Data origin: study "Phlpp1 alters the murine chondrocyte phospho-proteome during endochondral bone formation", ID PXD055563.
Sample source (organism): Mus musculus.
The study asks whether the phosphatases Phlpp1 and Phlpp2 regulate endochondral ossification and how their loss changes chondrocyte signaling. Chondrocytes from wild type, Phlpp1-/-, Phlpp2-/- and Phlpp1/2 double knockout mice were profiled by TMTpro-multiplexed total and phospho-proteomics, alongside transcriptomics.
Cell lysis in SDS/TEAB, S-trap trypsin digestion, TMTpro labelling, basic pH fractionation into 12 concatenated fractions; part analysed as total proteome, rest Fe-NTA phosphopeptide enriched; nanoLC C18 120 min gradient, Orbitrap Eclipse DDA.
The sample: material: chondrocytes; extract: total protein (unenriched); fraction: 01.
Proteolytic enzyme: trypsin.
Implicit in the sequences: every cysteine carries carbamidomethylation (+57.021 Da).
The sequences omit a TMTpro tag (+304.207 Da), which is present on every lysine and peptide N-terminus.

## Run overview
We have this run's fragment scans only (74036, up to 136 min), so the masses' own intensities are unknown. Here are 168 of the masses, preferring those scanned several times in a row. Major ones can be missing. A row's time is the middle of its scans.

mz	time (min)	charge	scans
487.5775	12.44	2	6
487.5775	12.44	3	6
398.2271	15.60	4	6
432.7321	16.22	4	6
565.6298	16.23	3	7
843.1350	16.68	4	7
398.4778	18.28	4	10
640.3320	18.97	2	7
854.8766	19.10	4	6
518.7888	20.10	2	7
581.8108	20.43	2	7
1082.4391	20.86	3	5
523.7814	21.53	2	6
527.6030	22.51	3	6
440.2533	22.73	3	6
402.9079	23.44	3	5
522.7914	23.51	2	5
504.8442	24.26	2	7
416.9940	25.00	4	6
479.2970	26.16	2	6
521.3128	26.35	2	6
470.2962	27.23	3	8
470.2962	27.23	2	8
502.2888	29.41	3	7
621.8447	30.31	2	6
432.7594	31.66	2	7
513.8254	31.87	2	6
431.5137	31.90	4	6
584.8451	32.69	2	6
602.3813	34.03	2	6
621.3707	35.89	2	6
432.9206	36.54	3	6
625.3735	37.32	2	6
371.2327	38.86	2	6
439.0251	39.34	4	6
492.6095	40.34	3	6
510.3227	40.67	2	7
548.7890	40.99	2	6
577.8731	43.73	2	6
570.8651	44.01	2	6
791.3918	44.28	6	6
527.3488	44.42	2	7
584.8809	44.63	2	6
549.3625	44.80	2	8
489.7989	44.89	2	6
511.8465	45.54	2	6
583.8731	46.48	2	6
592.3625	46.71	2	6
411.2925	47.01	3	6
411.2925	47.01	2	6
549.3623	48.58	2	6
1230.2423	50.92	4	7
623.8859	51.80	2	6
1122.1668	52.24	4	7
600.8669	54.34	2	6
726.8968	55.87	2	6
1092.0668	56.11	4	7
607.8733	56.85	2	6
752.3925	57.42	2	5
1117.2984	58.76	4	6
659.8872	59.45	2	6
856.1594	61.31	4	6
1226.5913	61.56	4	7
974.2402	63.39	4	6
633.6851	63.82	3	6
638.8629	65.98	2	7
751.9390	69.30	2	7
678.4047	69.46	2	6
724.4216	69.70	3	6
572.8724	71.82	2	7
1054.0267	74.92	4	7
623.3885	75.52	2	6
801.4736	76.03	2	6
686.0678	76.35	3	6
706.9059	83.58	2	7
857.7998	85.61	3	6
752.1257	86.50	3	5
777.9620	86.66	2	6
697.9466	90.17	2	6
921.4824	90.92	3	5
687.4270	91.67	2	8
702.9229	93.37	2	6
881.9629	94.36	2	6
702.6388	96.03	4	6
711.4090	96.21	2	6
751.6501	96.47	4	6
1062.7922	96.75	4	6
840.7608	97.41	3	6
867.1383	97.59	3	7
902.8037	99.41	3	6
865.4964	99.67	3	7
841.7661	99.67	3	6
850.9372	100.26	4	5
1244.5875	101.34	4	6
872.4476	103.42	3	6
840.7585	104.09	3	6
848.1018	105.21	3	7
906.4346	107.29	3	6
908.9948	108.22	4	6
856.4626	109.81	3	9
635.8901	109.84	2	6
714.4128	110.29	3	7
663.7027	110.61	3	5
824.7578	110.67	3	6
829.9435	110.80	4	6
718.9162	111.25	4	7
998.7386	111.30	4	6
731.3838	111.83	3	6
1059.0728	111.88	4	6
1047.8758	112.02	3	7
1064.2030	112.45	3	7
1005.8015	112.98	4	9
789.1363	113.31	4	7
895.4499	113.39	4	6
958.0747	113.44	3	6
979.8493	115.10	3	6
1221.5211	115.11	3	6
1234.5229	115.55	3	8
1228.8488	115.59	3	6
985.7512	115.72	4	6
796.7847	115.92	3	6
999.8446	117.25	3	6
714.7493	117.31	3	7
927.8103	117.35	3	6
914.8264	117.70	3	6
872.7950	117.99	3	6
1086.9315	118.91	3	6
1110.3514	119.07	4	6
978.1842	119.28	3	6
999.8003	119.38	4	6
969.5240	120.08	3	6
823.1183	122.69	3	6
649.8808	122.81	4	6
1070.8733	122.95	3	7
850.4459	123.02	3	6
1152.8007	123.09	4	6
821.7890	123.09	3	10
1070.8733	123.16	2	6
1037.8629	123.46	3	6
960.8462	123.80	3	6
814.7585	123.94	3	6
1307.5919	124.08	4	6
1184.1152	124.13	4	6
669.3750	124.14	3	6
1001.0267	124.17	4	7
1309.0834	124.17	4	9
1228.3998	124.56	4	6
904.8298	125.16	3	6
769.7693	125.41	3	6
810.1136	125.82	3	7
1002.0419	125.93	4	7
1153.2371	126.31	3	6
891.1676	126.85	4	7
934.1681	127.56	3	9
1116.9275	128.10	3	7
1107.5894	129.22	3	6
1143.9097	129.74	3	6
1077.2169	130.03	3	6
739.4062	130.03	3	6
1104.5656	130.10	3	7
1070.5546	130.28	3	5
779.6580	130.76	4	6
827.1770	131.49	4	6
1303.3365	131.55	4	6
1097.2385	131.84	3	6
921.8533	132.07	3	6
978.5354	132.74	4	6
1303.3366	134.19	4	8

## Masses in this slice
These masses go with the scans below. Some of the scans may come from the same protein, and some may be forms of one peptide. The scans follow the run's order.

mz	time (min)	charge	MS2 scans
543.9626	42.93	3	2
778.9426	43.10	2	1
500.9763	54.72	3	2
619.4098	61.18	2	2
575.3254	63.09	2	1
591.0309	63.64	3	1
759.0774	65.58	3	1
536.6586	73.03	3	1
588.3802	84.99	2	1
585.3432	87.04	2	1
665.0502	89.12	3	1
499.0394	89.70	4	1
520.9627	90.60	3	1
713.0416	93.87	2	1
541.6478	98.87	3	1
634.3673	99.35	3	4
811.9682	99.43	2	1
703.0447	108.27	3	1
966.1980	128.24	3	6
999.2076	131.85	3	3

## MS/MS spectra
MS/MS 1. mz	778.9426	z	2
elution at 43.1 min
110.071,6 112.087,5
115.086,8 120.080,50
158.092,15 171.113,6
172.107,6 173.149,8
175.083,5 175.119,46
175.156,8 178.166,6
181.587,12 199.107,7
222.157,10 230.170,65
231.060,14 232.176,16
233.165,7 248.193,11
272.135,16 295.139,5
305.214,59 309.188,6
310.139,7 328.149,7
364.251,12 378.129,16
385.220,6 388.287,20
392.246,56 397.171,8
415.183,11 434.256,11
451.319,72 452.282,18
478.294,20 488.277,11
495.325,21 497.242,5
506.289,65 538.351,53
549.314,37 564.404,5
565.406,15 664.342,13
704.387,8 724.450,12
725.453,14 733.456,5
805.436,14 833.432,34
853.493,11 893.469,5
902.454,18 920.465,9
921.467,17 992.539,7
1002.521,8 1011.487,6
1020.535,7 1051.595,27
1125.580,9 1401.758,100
Peak annotations:
m/z 451.319: y(1)
m/z 538.351: y(2)
m/z 724.450: y(4)
m/z 853.493: y(5)
m/z 1051.595: y(7)
m/z 392.246: b(1)
m/z 506.289: b(2)
m/z 704.387: b(4)
m/z 833.432: b(5)
m/z 920.465: b(6)
m/z 488.277: b(2)-H2O
m/z 902.454: b(6)-H2O
m/z 364.251: a(1)
m/z 478.294: a(2)
m/z 805.436: a(5)
m/z 310.139: int(PTE-H2O)
m/z 328.149: int(PTE)
m/z 415.183: int(PTES)
m/z 305.214: cleaved tag
Putative IDs:
1. SNPTESVSK | 99%

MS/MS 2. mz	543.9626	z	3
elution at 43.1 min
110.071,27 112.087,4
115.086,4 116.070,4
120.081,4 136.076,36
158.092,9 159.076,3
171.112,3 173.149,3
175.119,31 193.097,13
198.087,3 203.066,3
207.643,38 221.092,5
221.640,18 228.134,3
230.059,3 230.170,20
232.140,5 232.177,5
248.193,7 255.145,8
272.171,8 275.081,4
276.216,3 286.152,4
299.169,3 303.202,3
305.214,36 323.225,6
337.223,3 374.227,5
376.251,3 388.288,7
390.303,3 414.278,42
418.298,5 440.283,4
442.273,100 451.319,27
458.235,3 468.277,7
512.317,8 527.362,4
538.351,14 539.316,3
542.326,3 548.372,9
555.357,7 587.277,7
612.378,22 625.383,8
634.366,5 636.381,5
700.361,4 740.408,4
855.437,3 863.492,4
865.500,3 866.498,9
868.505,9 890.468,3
Peak annotations:
m/z 451.319: y(1)
m/z 538.351: y(2)
m/z 625.383: y(3)
m/z 740.408: y(4)
m/z 855.437: y(5)
m/z 442.273: b(1)
m/z 221.640: b(1)²⁺
m/z 555.357: b(2)
m/z 612.378: b(3)
m/z 890.468: b(5)
m/z 414.278: a(1)
m/z 527.362: a(2)
m/z 171.112: int(IG)
m/z 193.097: int(GY-CO)
m/z 203.066: int(DS)
m/z 221.092: int(GY)
m/z 110.071: H immonium
m/z 136.076: Y immonium
m/z 305.214: cleaved tag
Putative IDs:
1. HIGYDDSSK | 99%

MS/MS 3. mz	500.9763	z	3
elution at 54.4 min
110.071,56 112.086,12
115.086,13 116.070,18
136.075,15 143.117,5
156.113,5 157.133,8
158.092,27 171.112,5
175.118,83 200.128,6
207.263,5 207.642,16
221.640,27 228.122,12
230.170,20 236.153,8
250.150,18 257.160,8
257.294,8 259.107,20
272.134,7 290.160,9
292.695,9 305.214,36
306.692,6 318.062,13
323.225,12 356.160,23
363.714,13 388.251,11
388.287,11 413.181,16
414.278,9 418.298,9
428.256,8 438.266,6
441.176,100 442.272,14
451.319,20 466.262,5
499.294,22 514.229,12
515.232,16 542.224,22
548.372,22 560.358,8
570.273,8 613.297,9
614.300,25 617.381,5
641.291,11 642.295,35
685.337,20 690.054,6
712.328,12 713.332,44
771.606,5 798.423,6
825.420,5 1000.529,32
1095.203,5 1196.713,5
Peak annotations:
m/z 451.319: y(1)
m/z 548.372: y(2)
m/z 388.251: y(4)²⁺
m/z 442.272: b(1)
m/z 221.640: b(1)²⁺
m/z 499.294: b(2)
m/z 250.150: b(2)²⁺
m/z 306.692: b(3)²⁺
m/z 363.714: b(4)²⁺
m/z 414.278: a(1)
m/z 110.071: H immonium
m/z 305.214: cleaved tag
Putative IDs:
1. HGLNINPK | 98%

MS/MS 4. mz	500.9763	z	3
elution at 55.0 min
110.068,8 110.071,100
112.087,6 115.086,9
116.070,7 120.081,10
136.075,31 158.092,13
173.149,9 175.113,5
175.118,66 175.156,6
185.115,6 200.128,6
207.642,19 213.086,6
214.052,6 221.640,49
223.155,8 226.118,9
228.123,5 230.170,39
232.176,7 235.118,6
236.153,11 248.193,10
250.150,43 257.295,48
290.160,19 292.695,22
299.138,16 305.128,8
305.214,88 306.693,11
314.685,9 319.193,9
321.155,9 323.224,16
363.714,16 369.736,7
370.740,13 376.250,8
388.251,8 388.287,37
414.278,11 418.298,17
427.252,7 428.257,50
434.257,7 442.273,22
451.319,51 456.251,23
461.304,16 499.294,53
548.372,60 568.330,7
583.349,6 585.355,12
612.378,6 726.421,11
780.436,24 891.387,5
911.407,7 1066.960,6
The same precursor as scan 3. Shared peaks include that scan's b(1)²⁺, b(2), b(2)²⁺, b(3)²⁺, b(4)²⁺, y(1), y(2) and y(4)²⁺.
Peak annotations:
m/z 451.319: y(1)
m/z 548.372: y(2)
m/z 388.251: y(4)²⁺
m/z 442.273: b(1)
m/z 221.640: b(1)²⁺
m/z 499.294: b(2)
m/z 250.150: b(2)²⁺
m/z 612.378: b(3)
m/z 306.693: b(3)²⁺
m/z 726.421: b(4)
m/z 363.714: b(4)²⁺
m/z 414.278: a(1)
m/z 110.071: H immonium
m/z 305.214: cleaved tag
Putative IDs:
1. HGLNINPK | 99%

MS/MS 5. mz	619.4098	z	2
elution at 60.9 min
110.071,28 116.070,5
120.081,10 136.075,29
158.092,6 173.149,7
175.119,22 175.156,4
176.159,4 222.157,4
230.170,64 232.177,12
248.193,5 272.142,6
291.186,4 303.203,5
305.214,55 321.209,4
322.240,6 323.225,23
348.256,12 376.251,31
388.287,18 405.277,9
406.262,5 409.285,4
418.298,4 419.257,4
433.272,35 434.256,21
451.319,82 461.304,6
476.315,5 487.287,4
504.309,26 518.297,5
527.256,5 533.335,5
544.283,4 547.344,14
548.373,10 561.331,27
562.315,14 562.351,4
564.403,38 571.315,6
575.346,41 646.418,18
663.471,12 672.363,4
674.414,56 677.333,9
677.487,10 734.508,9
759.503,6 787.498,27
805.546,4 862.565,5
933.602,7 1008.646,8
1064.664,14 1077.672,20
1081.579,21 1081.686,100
Peak annotations:
m/z 451.319: y(1)
m/z 663.471: y(3)
m/z 734.508: y(4)
m/z 805.546: y(5)
m/z 862.565: y(6)
m/z 376.251: b(1)
m/z 433.272: b(2)
m/z 504.309: b(3)
m/z 575.346: b(4)
m/z 787.498: b(6)
m/z 348.256: a(1)
m/z 405.277: a(2)
m/z 476.315: a(3)
m/z 759.503: a(6)
m/z 305.214: cleaved tag
Putative IDs:
1. AGAALVK | 60%
2. AGALAVK | 10%

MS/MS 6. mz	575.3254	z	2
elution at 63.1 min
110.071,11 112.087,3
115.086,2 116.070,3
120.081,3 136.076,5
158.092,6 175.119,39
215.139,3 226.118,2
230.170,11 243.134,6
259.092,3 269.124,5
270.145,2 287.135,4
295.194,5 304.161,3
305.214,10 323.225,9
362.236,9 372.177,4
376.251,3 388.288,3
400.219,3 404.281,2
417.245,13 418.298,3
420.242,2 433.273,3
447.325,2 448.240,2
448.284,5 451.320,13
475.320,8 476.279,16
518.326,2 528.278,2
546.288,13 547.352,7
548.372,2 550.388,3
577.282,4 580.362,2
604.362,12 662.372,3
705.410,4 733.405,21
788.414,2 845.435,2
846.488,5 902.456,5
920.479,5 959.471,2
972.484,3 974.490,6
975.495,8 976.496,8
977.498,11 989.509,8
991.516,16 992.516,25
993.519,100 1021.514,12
Peak annotations:
m/z 175.119: y(1)
m/z 304.161: y(2)
m/z 417.245: y(3)
m/z 546.288: y(4)
m/z 788.414: y(6)
m/z 362.236: b(1)
m/z 475.320: b(2)
m/z 604.362: b(3)
m/z 733.405: b(4)
m/z 846.488: b(5)
m/z 158.092: y(1)-NH3
m/z 287.135: y(2)-NH3
m/z 400.219: y(3)-NH3
m/z 528.278: y(4)-H2O
m/z 447.325: a(2)
m/z 705.410: a(4)
m/z 372.177: int(LEE)
m/z 112.087: R-NH3 immonium
m/z 305.214: cleaved tag
Putative IDs:
1. GLEELER | 70%
2. GLEEELR | 5%

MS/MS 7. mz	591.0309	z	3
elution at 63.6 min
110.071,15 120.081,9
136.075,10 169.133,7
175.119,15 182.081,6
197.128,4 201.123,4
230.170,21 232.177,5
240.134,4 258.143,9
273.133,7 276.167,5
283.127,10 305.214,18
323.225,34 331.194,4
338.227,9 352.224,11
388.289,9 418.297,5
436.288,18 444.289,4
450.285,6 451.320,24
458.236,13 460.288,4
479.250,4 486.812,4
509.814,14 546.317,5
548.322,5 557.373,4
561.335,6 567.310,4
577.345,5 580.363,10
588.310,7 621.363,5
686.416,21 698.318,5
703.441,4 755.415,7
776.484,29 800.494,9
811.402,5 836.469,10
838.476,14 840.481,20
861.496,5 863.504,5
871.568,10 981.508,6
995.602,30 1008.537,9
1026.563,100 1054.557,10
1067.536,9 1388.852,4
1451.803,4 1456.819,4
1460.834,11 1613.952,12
Peak annotations: -
Putative IDs: no reliable match

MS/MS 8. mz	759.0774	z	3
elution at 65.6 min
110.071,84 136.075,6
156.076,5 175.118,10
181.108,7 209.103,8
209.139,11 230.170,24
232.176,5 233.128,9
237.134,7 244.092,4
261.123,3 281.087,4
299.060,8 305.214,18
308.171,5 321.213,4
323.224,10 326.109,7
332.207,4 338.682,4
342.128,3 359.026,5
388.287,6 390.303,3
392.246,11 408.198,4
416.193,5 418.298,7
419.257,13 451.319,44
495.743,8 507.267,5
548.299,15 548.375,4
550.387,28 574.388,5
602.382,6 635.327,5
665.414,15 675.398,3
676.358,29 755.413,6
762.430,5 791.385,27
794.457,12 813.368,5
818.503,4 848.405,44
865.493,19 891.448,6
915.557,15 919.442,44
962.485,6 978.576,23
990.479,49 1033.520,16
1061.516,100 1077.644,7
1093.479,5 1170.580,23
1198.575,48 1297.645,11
Peak annotations:
m/z 451.319: y(1)
m/z 550.387: y(2)
m/z 665.414: y(3)
m/z 794.457: y(4)
m/z 865.493: y(5)
m/z 978.576: y(6)
m/z 1077.644: y(7)
m/z 419.257: b(1)
m/z 548.299: b(2)
m/z 676.358: b(3)
m/z 791.385: b(4)
m/z 848.405: b(5)
m/z 919.442: b(6)
m/z 990.479: b(7)
m/z 1061.516: b(8)
m/z 1198.575: b(9)
m/z 1297.645: b(10)
m/z 891.448: a(6)
m/z 962.485: a(7)
m/z 1033.520: a(8)
m/z 1170.580: a(9)
m/z 181.108: int(AH-CO)
m/z 209.103: int(AH)
m/z 209.139: int(HV-CO)
m/z 237.134: int(HV)
m/z 244.092: int(QN(+0.98))
m/z 308.171: int(AHV)
m/z 110.071: H immonium
m/z 305.214: cleaved tag
Putative IDs:
1. NEQN(+0.98)GAAAHVIAEDVK | 99%

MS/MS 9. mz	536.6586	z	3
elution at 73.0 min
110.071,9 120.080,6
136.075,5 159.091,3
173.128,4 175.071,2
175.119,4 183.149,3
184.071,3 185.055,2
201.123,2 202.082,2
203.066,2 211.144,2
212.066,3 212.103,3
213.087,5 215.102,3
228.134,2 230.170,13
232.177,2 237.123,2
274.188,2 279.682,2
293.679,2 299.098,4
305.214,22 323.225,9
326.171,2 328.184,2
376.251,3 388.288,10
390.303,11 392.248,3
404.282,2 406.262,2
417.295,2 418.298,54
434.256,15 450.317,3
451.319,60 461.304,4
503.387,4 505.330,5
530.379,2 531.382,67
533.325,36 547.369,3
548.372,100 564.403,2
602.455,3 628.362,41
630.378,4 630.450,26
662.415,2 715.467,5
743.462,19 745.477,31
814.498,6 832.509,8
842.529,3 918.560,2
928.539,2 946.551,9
Peak annotations:
m/z 451.319: y(1)
m/z 548.372: y(2)
m/z 662.415: y(3)
m/z 418.298: b(1)
m/z 531.382: b(2)
m/z 630.450: b(3)
m/z 745.477: b(4)
m/z 832.509: b(5)
m/z 946.551: b(6)
m/z 814.498: b(5)-H2O
m/z 928.539: b(6)-H2O
m/z 390.303: a(1)
m/z 503.387: a(2)
m/z 602.455: a(3)
m/z 918.560: a(6)
m/z 175.071: int(DS-CO)
m/z 184.071: int(SN-H2O)
m/z 185.055: int(DS-H2O)
m/z 202.082: int(SN)
m/z 203.066: int(DS)
m/z 212.103: int(NP)
m/z 215.102: int(VD)
m/z 328.184: int(LVD)
m/z 305.214: cleaved tag
Putative IDs:
1. LLVDSNNPK | 99%

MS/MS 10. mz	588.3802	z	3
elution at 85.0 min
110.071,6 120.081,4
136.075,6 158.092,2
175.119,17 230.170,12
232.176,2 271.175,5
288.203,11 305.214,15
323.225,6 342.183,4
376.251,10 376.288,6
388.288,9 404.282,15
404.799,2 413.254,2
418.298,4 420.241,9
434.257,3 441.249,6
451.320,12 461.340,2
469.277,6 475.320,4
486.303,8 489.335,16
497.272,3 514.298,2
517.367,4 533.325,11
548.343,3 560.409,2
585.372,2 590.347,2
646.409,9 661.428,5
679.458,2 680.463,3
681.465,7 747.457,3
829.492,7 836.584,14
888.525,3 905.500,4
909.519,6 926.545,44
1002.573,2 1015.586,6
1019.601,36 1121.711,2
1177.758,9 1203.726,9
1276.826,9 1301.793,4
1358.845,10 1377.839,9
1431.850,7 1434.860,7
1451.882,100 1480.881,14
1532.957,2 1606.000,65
Peak annotations:
m/z 175.119: y(1)
m/z 288.203: y(2)
m/z 486.303: y(4)
m/z 585.372: y(5)
m/z 829.492: y(7)
m/z 926.545: y(8)
m/z 1358.845: y(9)
m/z 404.282: b(1)
m/z 836.584: b(2)
m/z 1177.758: b(5)
m/z 1276.826: b(6)
m/z 158.092: y(1)-NH3
m/z 271.175: y(2)-NH3
m/z 469.277: y(4)-NH3
m/z 909.519: y(8)-NH3
m/z 376.288: a(1)
m/z 342.183: int(PPF)
m/z 441.249: int(PPFV)
m/z 120.081: F immonium
m/z 305.214: cleaved tag
Putative IDs:
1. VKPPFVPTIR isolated at M+1 | 99%

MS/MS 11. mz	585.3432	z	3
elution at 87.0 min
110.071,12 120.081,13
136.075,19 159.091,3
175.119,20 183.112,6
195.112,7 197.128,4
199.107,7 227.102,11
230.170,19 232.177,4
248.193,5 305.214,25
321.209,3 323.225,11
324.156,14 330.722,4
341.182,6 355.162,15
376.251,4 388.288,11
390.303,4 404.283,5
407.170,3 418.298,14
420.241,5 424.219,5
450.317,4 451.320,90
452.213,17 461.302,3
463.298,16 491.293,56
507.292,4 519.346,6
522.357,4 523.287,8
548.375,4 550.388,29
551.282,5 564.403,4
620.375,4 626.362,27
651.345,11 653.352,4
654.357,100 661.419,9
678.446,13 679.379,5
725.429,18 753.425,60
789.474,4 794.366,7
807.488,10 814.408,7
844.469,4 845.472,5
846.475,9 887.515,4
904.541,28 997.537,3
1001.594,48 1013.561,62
Peak annotations:
m/z 451.320: y(1)
m/z 550.388: y(2)
m/z 678.446: y(3)
m/z 807.488: y(4)
m/z 904.541: y(5)
m/z 1001.594: y(6)
m/z 491.293: b(1)
m/z 654.357: b(2)
m/z 753.425: b(3)
m/z 661.419: y(3)-NH3
m/z 789.474: y(4)-H2O
m/z 887.515: y(5)-NH3
m/z 463.298: a(1)
m/z 626.362: a(2)
m/z 725.429: a(3)
m/z 195.112: int(PP)
m/z 197.128: int(VP)
m/z 199.107: int(PE-CO)
m/z 227.102: int(PE)
m/z 324.156: int(PPE)
m/z 355.162: int(PEQ)
m/z 452.213: int(PPEQ)
m/z 551.282: int(PPEQV)
m/z 136.075: Y immonium
m/z 159.091: W immonium
m/z 305.214: cleaved tag
Putative IDs:
1. WYVPPEQVK | 99%

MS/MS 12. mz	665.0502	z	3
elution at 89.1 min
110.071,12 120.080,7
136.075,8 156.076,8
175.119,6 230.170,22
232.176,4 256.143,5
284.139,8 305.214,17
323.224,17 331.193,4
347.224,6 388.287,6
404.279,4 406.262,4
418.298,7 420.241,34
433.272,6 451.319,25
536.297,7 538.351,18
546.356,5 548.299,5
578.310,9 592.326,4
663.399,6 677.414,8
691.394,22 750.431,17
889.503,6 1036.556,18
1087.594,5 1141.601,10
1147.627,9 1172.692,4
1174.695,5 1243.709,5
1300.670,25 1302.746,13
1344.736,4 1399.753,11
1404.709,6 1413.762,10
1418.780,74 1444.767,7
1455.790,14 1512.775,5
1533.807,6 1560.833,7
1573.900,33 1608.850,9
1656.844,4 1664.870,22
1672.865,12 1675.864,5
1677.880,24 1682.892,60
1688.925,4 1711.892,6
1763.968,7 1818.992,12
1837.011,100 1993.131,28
Peak annotations:
m/z 451.319: y(1)
m/z 538.351: y(2)
m/z 750.431: y(4)
m/z 1302.746: y(8)
m/z 1573.900: y(11)
m/z 420.241: b(1)
m/z 578.310: b(3)
m/z 691.394: b(4)
m/z 1243.709: b(8)
m/z 1455.790: b(10)
m/z 889.503: y(5)-NH3
m/z 663.399: a(4)
m/z 1993.131: parent
m/z 305.214: cleaved tag
Putative IDs:
1. N(+0.98)GTLPWLRPDSK | 99%

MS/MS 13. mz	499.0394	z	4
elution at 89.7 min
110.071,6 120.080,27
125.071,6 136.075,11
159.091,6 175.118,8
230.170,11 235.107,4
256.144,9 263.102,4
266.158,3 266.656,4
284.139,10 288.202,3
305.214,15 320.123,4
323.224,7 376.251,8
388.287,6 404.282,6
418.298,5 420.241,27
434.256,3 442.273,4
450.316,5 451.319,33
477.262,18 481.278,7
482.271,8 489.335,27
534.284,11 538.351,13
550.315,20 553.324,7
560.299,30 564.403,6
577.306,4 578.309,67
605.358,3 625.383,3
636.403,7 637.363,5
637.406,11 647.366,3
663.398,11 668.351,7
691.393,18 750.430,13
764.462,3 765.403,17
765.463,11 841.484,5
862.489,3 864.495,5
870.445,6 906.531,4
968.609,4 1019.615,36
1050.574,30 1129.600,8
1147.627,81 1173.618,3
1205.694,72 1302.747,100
The same neutral mass as scan 12, at another charge. Shared peaks include scan 12's b(1), b(3), b(4), y(1), y(2), y(4) and y(8).
Peak annotations:
m/z 451.319: y(1)
m/z 538.351: y(2)
m/z 750.430: y(4)
m/z 906.531: y(5)
m/z 1019.615: y(6)
m/z 1205.694: y(7)
m/z 1302.747: y(8)
m/z 420.241: b(1)
m/z 477.262: b(2)
m/z 578.309: b(3)
m/z 691.393: b(4)
m/z 560.299: b(3)-H2O
m/z 550.315: a(3)
m/z 663.398: a(4)
m/z 256.144: int(PW-CO)
m/z 284.139: int(PW)
m/z 482.271: int(LRPD)
m/z 553.324: int(PWLR)
m/z 765.403: int(PWLRPD)
m/z 159.091: W immonium
m/z 305.214: cleaved tag
Putative IDs:
1. N(+0.98)GTLPWLRPDSK | 99%

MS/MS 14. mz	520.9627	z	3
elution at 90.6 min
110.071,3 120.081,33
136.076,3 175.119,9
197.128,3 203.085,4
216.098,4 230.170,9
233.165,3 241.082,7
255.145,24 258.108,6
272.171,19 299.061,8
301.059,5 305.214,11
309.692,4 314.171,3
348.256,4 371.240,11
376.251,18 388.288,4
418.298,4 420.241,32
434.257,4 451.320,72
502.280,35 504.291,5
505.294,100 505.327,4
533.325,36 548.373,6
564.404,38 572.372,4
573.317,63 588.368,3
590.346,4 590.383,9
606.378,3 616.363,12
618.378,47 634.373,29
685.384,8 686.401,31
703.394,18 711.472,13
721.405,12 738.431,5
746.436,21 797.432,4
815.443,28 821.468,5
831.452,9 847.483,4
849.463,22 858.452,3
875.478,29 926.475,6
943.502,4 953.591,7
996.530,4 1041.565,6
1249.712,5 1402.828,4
Peak annotations:
m/z 175.119: y(1)
m/z 272.171: y(2)
m/z 371.240: y(3)
m/z 502.280: y(4)
m/z 573.317: y(5)
m/z 686.401: y(6)
m/z 815.443: y(7)
m/z 943.502: y(8)
m/z 376.251: b(1)
m/z 505.294: b(2)
m/z 618.378: b(3)
m/z 746.436: b(4)
m/z 875.478: b(5)
m/z 255.145: y(2)-NH3
m/z 797.432: y(7)-H2O
m/z 926.475: y(8)-NH3
m/z 858.452: b(5)-NH3
m/z 348.256: a(1)
m/z 590.383: a(3)
m/z 847.483: a(5)
m/z 197.128: int(VP)
m/z 203.085: int(AM)
m/z 258.108: int(QE)
m/z 314.171: int(ELA)
m/z 305.214: cleaved tag
Putative IDs:
1. AEIQELAMVPR | 99%

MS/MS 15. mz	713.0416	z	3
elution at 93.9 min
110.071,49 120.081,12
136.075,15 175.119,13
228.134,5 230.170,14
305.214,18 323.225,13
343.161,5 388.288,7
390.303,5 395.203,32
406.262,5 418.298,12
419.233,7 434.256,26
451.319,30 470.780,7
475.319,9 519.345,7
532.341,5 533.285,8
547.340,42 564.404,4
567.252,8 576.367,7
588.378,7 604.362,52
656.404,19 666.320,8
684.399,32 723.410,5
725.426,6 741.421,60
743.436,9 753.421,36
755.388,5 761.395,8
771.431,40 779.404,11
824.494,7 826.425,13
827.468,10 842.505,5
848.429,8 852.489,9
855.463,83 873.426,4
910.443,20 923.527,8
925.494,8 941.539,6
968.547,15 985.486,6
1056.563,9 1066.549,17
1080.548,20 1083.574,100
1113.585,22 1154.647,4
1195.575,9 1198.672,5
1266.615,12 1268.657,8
Peak annotations:
m/z 175.119: y(1)
m/z 395.203: y(3)
m/z 567.252: y(5)
m/z 666.320: y(6)
m/z 779.404: y(7)
m/z 910.443: y(8)
m/z 1080.548: y(10)
m/z 1195.575: y(11)
m/z 1266.615: y(12)
m/z 434.256: b(1)
m/z 547.340: b(2)
m/z 684.399: b(3)
m/z 771.431: b(4)
m/z 941.539: b(6)
m/z 1056.563: b(7)
m/z 1113.585: b(8)
m/z 761.395: y(7)-H2O
m/z 753.421: b(4)-H2O
m/z 852.489: b(5)-H2O
m/z 923.527: b(6)-H2O
m/z 406.262: a(1)
m/z 519.345: a(2)
m/z 656.404: a(3)
m/z 743.436: a(4)
m/z 343.161: int(VAN(+0.98)G)
m/z 110.071: H immonium
m/z 136.075: Y immonium
m/z 305.214: cleaved tag
Putative IDs:
1. ELHSVAN(+0.98)GIMLVGDGYR isolated at M+1 | 90%

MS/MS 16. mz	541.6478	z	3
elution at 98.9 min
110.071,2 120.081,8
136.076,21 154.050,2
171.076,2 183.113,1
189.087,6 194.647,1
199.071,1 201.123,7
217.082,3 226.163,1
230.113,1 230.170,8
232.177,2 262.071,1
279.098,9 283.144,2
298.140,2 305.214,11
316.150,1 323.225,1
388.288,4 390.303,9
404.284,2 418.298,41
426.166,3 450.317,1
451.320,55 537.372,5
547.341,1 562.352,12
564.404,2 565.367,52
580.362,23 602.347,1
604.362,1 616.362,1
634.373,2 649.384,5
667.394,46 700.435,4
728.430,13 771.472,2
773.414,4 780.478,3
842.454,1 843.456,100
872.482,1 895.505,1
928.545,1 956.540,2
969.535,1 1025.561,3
Peak annotations:
m/z 451.320: y(1)
m/z 226.163: y(1)²⁺
m/z 580.362: y(2)
m/z 667.394: y(3)
m/z 780.478: y(4)
m/z 895.505: y(5)
m/z 418.298: b(1)
m/z 565.367: b(2)
m/z 728.430: b(3)
m/z 843.456: b(4)
m/z 956.540: b(5)
m/z 562.352: y(2)-H2O
m/z 649.384: y(3)-H2O
m/z 1025.561: b(6)-H2O
m/z 390.303: a(1)
m/z 537.372: a(2)
m/z 700.435: a(3)
m/z 928.545: a(5)
m/z 183.113: int(IS-H2O)
m/z 189.087: int(SE-CO)
m/z 199.071: int(SE-H2O)
m/z 201.123: int(IS)
m/z 217.082: int(SE)
m/z 279.098: int(YD)
m/z 298.140: int(DIS-H2O)
m/z 316.150: int(DIS)
m/z 426.166: int(FYD)
m/z 120.081: F immonium
m/z 136.076: Y immonium
m/z 305.214: cleaved tag
Putative IDs:
1. LFYDISEK | 99%

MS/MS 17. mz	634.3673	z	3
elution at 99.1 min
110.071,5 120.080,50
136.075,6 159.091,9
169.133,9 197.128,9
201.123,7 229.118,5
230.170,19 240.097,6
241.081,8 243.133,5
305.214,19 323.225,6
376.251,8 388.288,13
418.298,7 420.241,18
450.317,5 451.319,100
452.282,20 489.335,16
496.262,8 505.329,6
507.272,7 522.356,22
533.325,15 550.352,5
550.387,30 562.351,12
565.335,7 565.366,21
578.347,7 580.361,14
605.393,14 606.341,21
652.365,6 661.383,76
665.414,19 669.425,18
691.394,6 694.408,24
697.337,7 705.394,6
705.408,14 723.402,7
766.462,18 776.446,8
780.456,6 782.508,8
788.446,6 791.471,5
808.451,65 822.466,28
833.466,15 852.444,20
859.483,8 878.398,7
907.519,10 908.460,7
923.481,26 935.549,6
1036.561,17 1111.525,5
Peak annotations:
m/z 451.319: y(1)
m/z 522.356: y(2)
m/z 669.425: y(3)
m/z 782.508: y(4)
m/z 565.335: b(2)
m/z 652.365: b(3)
m/z 723.402: b(4)
m/z 852.444: b(5)
m/z 923.481: b(6)
m/z 505.329: y(2)-NH3
m/z 705.394: b(4)-H2O
m/z 788.446: b(5)-CH4SO
m/z 859.483: b(6)-CH4SO
m/z 120.080: F immonium
m/z 305.214: cleaved tag
Putative IDs:
1. M(+15.99)ISAEAPVLFAK | 90%

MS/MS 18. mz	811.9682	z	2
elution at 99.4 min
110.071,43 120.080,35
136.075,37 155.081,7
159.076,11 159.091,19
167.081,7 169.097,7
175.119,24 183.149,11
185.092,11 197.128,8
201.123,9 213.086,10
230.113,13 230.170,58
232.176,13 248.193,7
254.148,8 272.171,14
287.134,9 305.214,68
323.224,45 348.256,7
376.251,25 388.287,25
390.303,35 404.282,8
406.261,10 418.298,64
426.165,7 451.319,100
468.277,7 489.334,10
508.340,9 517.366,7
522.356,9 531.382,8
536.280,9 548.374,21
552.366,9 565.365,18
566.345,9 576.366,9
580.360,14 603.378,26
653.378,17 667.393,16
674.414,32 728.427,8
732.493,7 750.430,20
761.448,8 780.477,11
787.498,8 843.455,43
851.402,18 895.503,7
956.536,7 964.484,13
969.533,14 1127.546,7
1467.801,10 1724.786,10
Same neutral mass as scan 16, in a different charge state. The peaks in common include that scan's b(3), b(4), b(5), y(1), y(2), y(3), y(4) and y(5).
Peak annotations:
m/z 451.319: y(1)
m/z 580.360: y(2)
m/z 667.393: y(3)
m/z 780.477: y(4)
m/z 895.503: y(5)
m/z 418.298: b(1)
m/z 565.365: b(2)
m/z 728.427: b(3)
m/z 843.455: b(4)
m/z 956.536: b(5)
m/z 390.303: a(1)
m/z 426.165: int(FYD)
m/z 120.080: F immonium
m/z 136.075: Y immonium
m/z 305.214: cleaved tag
Putative IDs:
1. LFYDISEK | 99%

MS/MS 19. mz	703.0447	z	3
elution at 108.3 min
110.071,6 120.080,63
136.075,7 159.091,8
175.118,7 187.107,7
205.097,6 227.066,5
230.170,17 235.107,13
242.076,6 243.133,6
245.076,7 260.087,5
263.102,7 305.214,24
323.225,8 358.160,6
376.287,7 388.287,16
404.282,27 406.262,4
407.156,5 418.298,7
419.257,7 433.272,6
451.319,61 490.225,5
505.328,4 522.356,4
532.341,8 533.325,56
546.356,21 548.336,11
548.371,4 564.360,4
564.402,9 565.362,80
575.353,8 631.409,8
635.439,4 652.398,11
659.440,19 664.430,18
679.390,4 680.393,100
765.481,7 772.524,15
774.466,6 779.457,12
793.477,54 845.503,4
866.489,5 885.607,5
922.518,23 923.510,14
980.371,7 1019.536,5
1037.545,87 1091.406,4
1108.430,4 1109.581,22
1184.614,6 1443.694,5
Peak annotations:
m/z 451.319: y(1)
m/z 565.362: y(2)
m/z 664.430: y(3)
m/z 779.457: y(4)
m/z 866.489: y(5)
m/z 923.510: y(6)
m/z 404.282: b(1)
m/z 533.325: b(2)
m/z 680.393: b(3)
m/z 793.477: b(4)
m/z 922.518: b(5)
m/z 1037.545: b(6)
m/z 1184.614: b(7)
m/z 1443.694: b(10)
m/z 548.336: y(2)-NH3
m/z 1019.536: b(6)-H2O
m/z 376.287: a(1)
m/z 505.328: a(2)
m/z 652.398: a(3)
m/z 765.481: a(4)
m/z 205.097: int(FG)
m/z 227.066: int(ED-H2O)
m/z 235.107: int(DF-CO)
m/z 242.076: int(GSD-H2O)
m/z 243.133: int(LE)
m/z 245.076: int(ED)
m/z 260.087: int(GSD)
m/z 263.102: int(DF)
m/z 358.160: int(LED)
m/z 407.156: int(DFGS)
m/z 120.080: F immonium
m/z 305.214: cleaved tag
Putative IDs:
1. VEFLEDFGSDVNK | 99%

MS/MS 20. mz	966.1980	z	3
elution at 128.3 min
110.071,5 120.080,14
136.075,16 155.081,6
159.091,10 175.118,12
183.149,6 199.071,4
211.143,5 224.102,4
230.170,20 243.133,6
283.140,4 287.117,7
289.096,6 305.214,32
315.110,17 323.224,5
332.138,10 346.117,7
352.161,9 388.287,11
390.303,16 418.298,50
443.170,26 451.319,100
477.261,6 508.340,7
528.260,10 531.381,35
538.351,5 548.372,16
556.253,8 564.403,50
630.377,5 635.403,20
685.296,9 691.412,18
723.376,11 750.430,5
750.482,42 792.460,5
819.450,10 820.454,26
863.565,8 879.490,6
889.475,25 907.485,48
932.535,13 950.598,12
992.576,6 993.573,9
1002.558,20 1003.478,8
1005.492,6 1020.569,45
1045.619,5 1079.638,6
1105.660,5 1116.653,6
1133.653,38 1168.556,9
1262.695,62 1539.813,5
Peak annotations:
m/z 451.319: y(1)
m/z 564.403: y(2)
m/z 750.482: y(3)
m/z 863.565: y(4)
m/z 950.598: y(5)
m/z 1079.638: y(6)
m/z 418.298: b(1)
m/z 531.381: b(2)
m/z 691.412: b(3)
m/z 820.454: b(4)
m/z 907.485: b(5)
m/z 1020.569: b(6)
m/z 1133.653: b(7)
m/z 1262.695: b(8)
m/z 889.475: b(5)-H2O
m/z 1002.558: b(6)-H2O
m/z 390.303: a(1)
m/z 792.460: a(4)
m/z 879.490: a(5)
m/z 992.576: a(6)
m/z 1105.660: a(7)
m/z 155.081: int(PG)
m/z 243.133: int(LE)
m/z 289.096: int(CQ)
m/z 315.110: int(PGC)
m/z 346.117: int(GCQ)
m/z 443.170: int(PGCQ)
m/z 556.253: int(PGCQL)
m/z 685.296: int(PGCQLE)
m/z 159.091: W immonium
m/z 305.214: cleaved tag
Putative IDs:
1. LLCESLLEPGCQLESLWIK | 99%

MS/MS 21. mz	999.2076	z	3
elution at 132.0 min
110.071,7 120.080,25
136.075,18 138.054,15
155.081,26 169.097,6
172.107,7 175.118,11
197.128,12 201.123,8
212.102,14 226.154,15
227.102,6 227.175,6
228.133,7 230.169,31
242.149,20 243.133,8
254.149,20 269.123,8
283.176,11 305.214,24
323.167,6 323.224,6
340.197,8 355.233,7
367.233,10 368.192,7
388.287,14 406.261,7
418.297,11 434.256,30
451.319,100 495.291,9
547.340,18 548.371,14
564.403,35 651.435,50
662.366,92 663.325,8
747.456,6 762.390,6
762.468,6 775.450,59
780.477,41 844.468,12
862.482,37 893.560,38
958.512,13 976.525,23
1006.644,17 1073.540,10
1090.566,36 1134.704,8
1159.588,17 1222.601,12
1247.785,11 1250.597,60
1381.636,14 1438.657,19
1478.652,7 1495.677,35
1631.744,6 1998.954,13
Peak annotations:
m/z 451.319: y(1)
m/z 564.403: y(2)
m/z 651.435: y(3)
m/z 780.477: y(4)
m/z 893.560: y(5)
m/z 1006.644: y(6)
m/z 1134.704: y(7)
m/z 1247.785: y(8)
m/z 434.256: b(1)
m/z 547.340: b(2)
m/z 662.366: b(3)
m/z 775.450: b(4)
m/z 862.482: b(5)
m/z 976.525: b(6)
m/z 1090.566: b(7)
m/z 1250.597: b(8)
m/z 1381.636: b(9)
m/z 1438.657: b(10)
m/z 1495.677: b(11)
m/z 762.468: y(4)-H2O
m/z 844.468: b(5)-H2O
m/z 958.512: b(6)-H2O
m/z 1073.540: b(7)-NH3
m/z 1478.652: b(11)-NH3
m/z 1631.744: b(13)-H2O
m/z 406.261: a(1)
m/z 747.456: a(4)
m/z 1222.601: a(8)
m/z 155.081: int(GP)
m/z 201.123: int(LS)
m/z 212.102: int(GGP)
m/z 227.175: int(LL)
m/z 242.149: int(LQ)
m/z 243.133: int(LE)
m/z 254.149: int(PGV)
m/z 269.123: int(GGPG)
m/z 355.233: int(LQL)
m/z 367.233: int(PGVL)
m/z 495.291: int(PGVLQ)
m/z 305.214: cleaved tag
Putative IDs:
1. ELDLSNNCMGGPGVLQLLESLK | 99%

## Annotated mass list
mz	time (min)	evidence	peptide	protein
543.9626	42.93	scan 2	HIGYDDSSK	Mat2a
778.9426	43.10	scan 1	SNPTESVSK	Mospd2
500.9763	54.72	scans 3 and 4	HGLNINPK	P3h2
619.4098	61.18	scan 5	AGAALVK (uncertain)	-
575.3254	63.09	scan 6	GLEELER (uncertain)	-
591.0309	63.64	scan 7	unlabelled	-
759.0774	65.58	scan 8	NEQN(+0.98)GAAAHVIAEDVK	Polr2a
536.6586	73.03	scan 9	LLVDSNNPK	Polr2a
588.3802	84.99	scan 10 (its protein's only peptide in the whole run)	VKPPFVPTIR isolated at M+1	Pkn2 (rests on one peptide)
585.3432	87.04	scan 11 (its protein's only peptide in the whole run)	WYVPPEQVK	Agfg2 (rests on one peptide)
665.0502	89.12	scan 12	N(+0.98)GTLPWLRPDSK	Mat2a
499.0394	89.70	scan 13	N(+0.98)GTLPWLRPDSK	Mat2a
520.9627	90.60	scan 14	AEIQELAMVPR	Polr2a
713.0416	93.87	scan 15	ELHSVAN(+0.98)GIMLVGDGYR isolated at M+1	P3h2
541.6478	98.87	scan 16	LFYDISEK	P3h2
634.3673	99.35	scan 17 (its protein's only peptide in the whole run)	M(+15.99)ISAEAPVLFAK	Nfyc (rests on one peptide)
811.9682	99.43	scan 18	LFYDISEK	P3h2
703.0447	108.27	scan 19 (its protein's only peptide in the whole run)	VEFLEDFGSDVNK	Prpf39 (rests on one peptide)
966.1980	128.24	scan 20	LLCESLLEPGCQLESLWIK	Rnh1
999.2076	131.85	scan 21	ELDLSNNCMGGPGVLQLLESLK	Rnh1

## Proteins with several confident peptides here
- Scans 2, 12 and 13: 2 peptides of S-adenosylmethionine synthase isoform type-2 (Mat2a, Q3THS6). These scans cover residues 89-97 and 170-181 of its 395 residues.
- Scans 3, 4, 15, 16 and 18: 3 peptides of Prolyl 3-hydroxylase 2 (P3h2, Q8CG71). These scans cover residues 473-489, 525-532 and 693-700 of its 703 residues.
- Scans 8, 9 and 14: 3 peptides of DNA-directed RNA polymerase II subunit RPB1 (Polr2a, P08775). These scans cover residues 117-125, 293-308 and 513-523 of its 1970 residues.
- Scans 20 and 21: 2 peptides of Ribonuclease inhibitor (Rnh1, Q91VI7). These scans cover residues 298-316 and 397-418 of its 456 residues.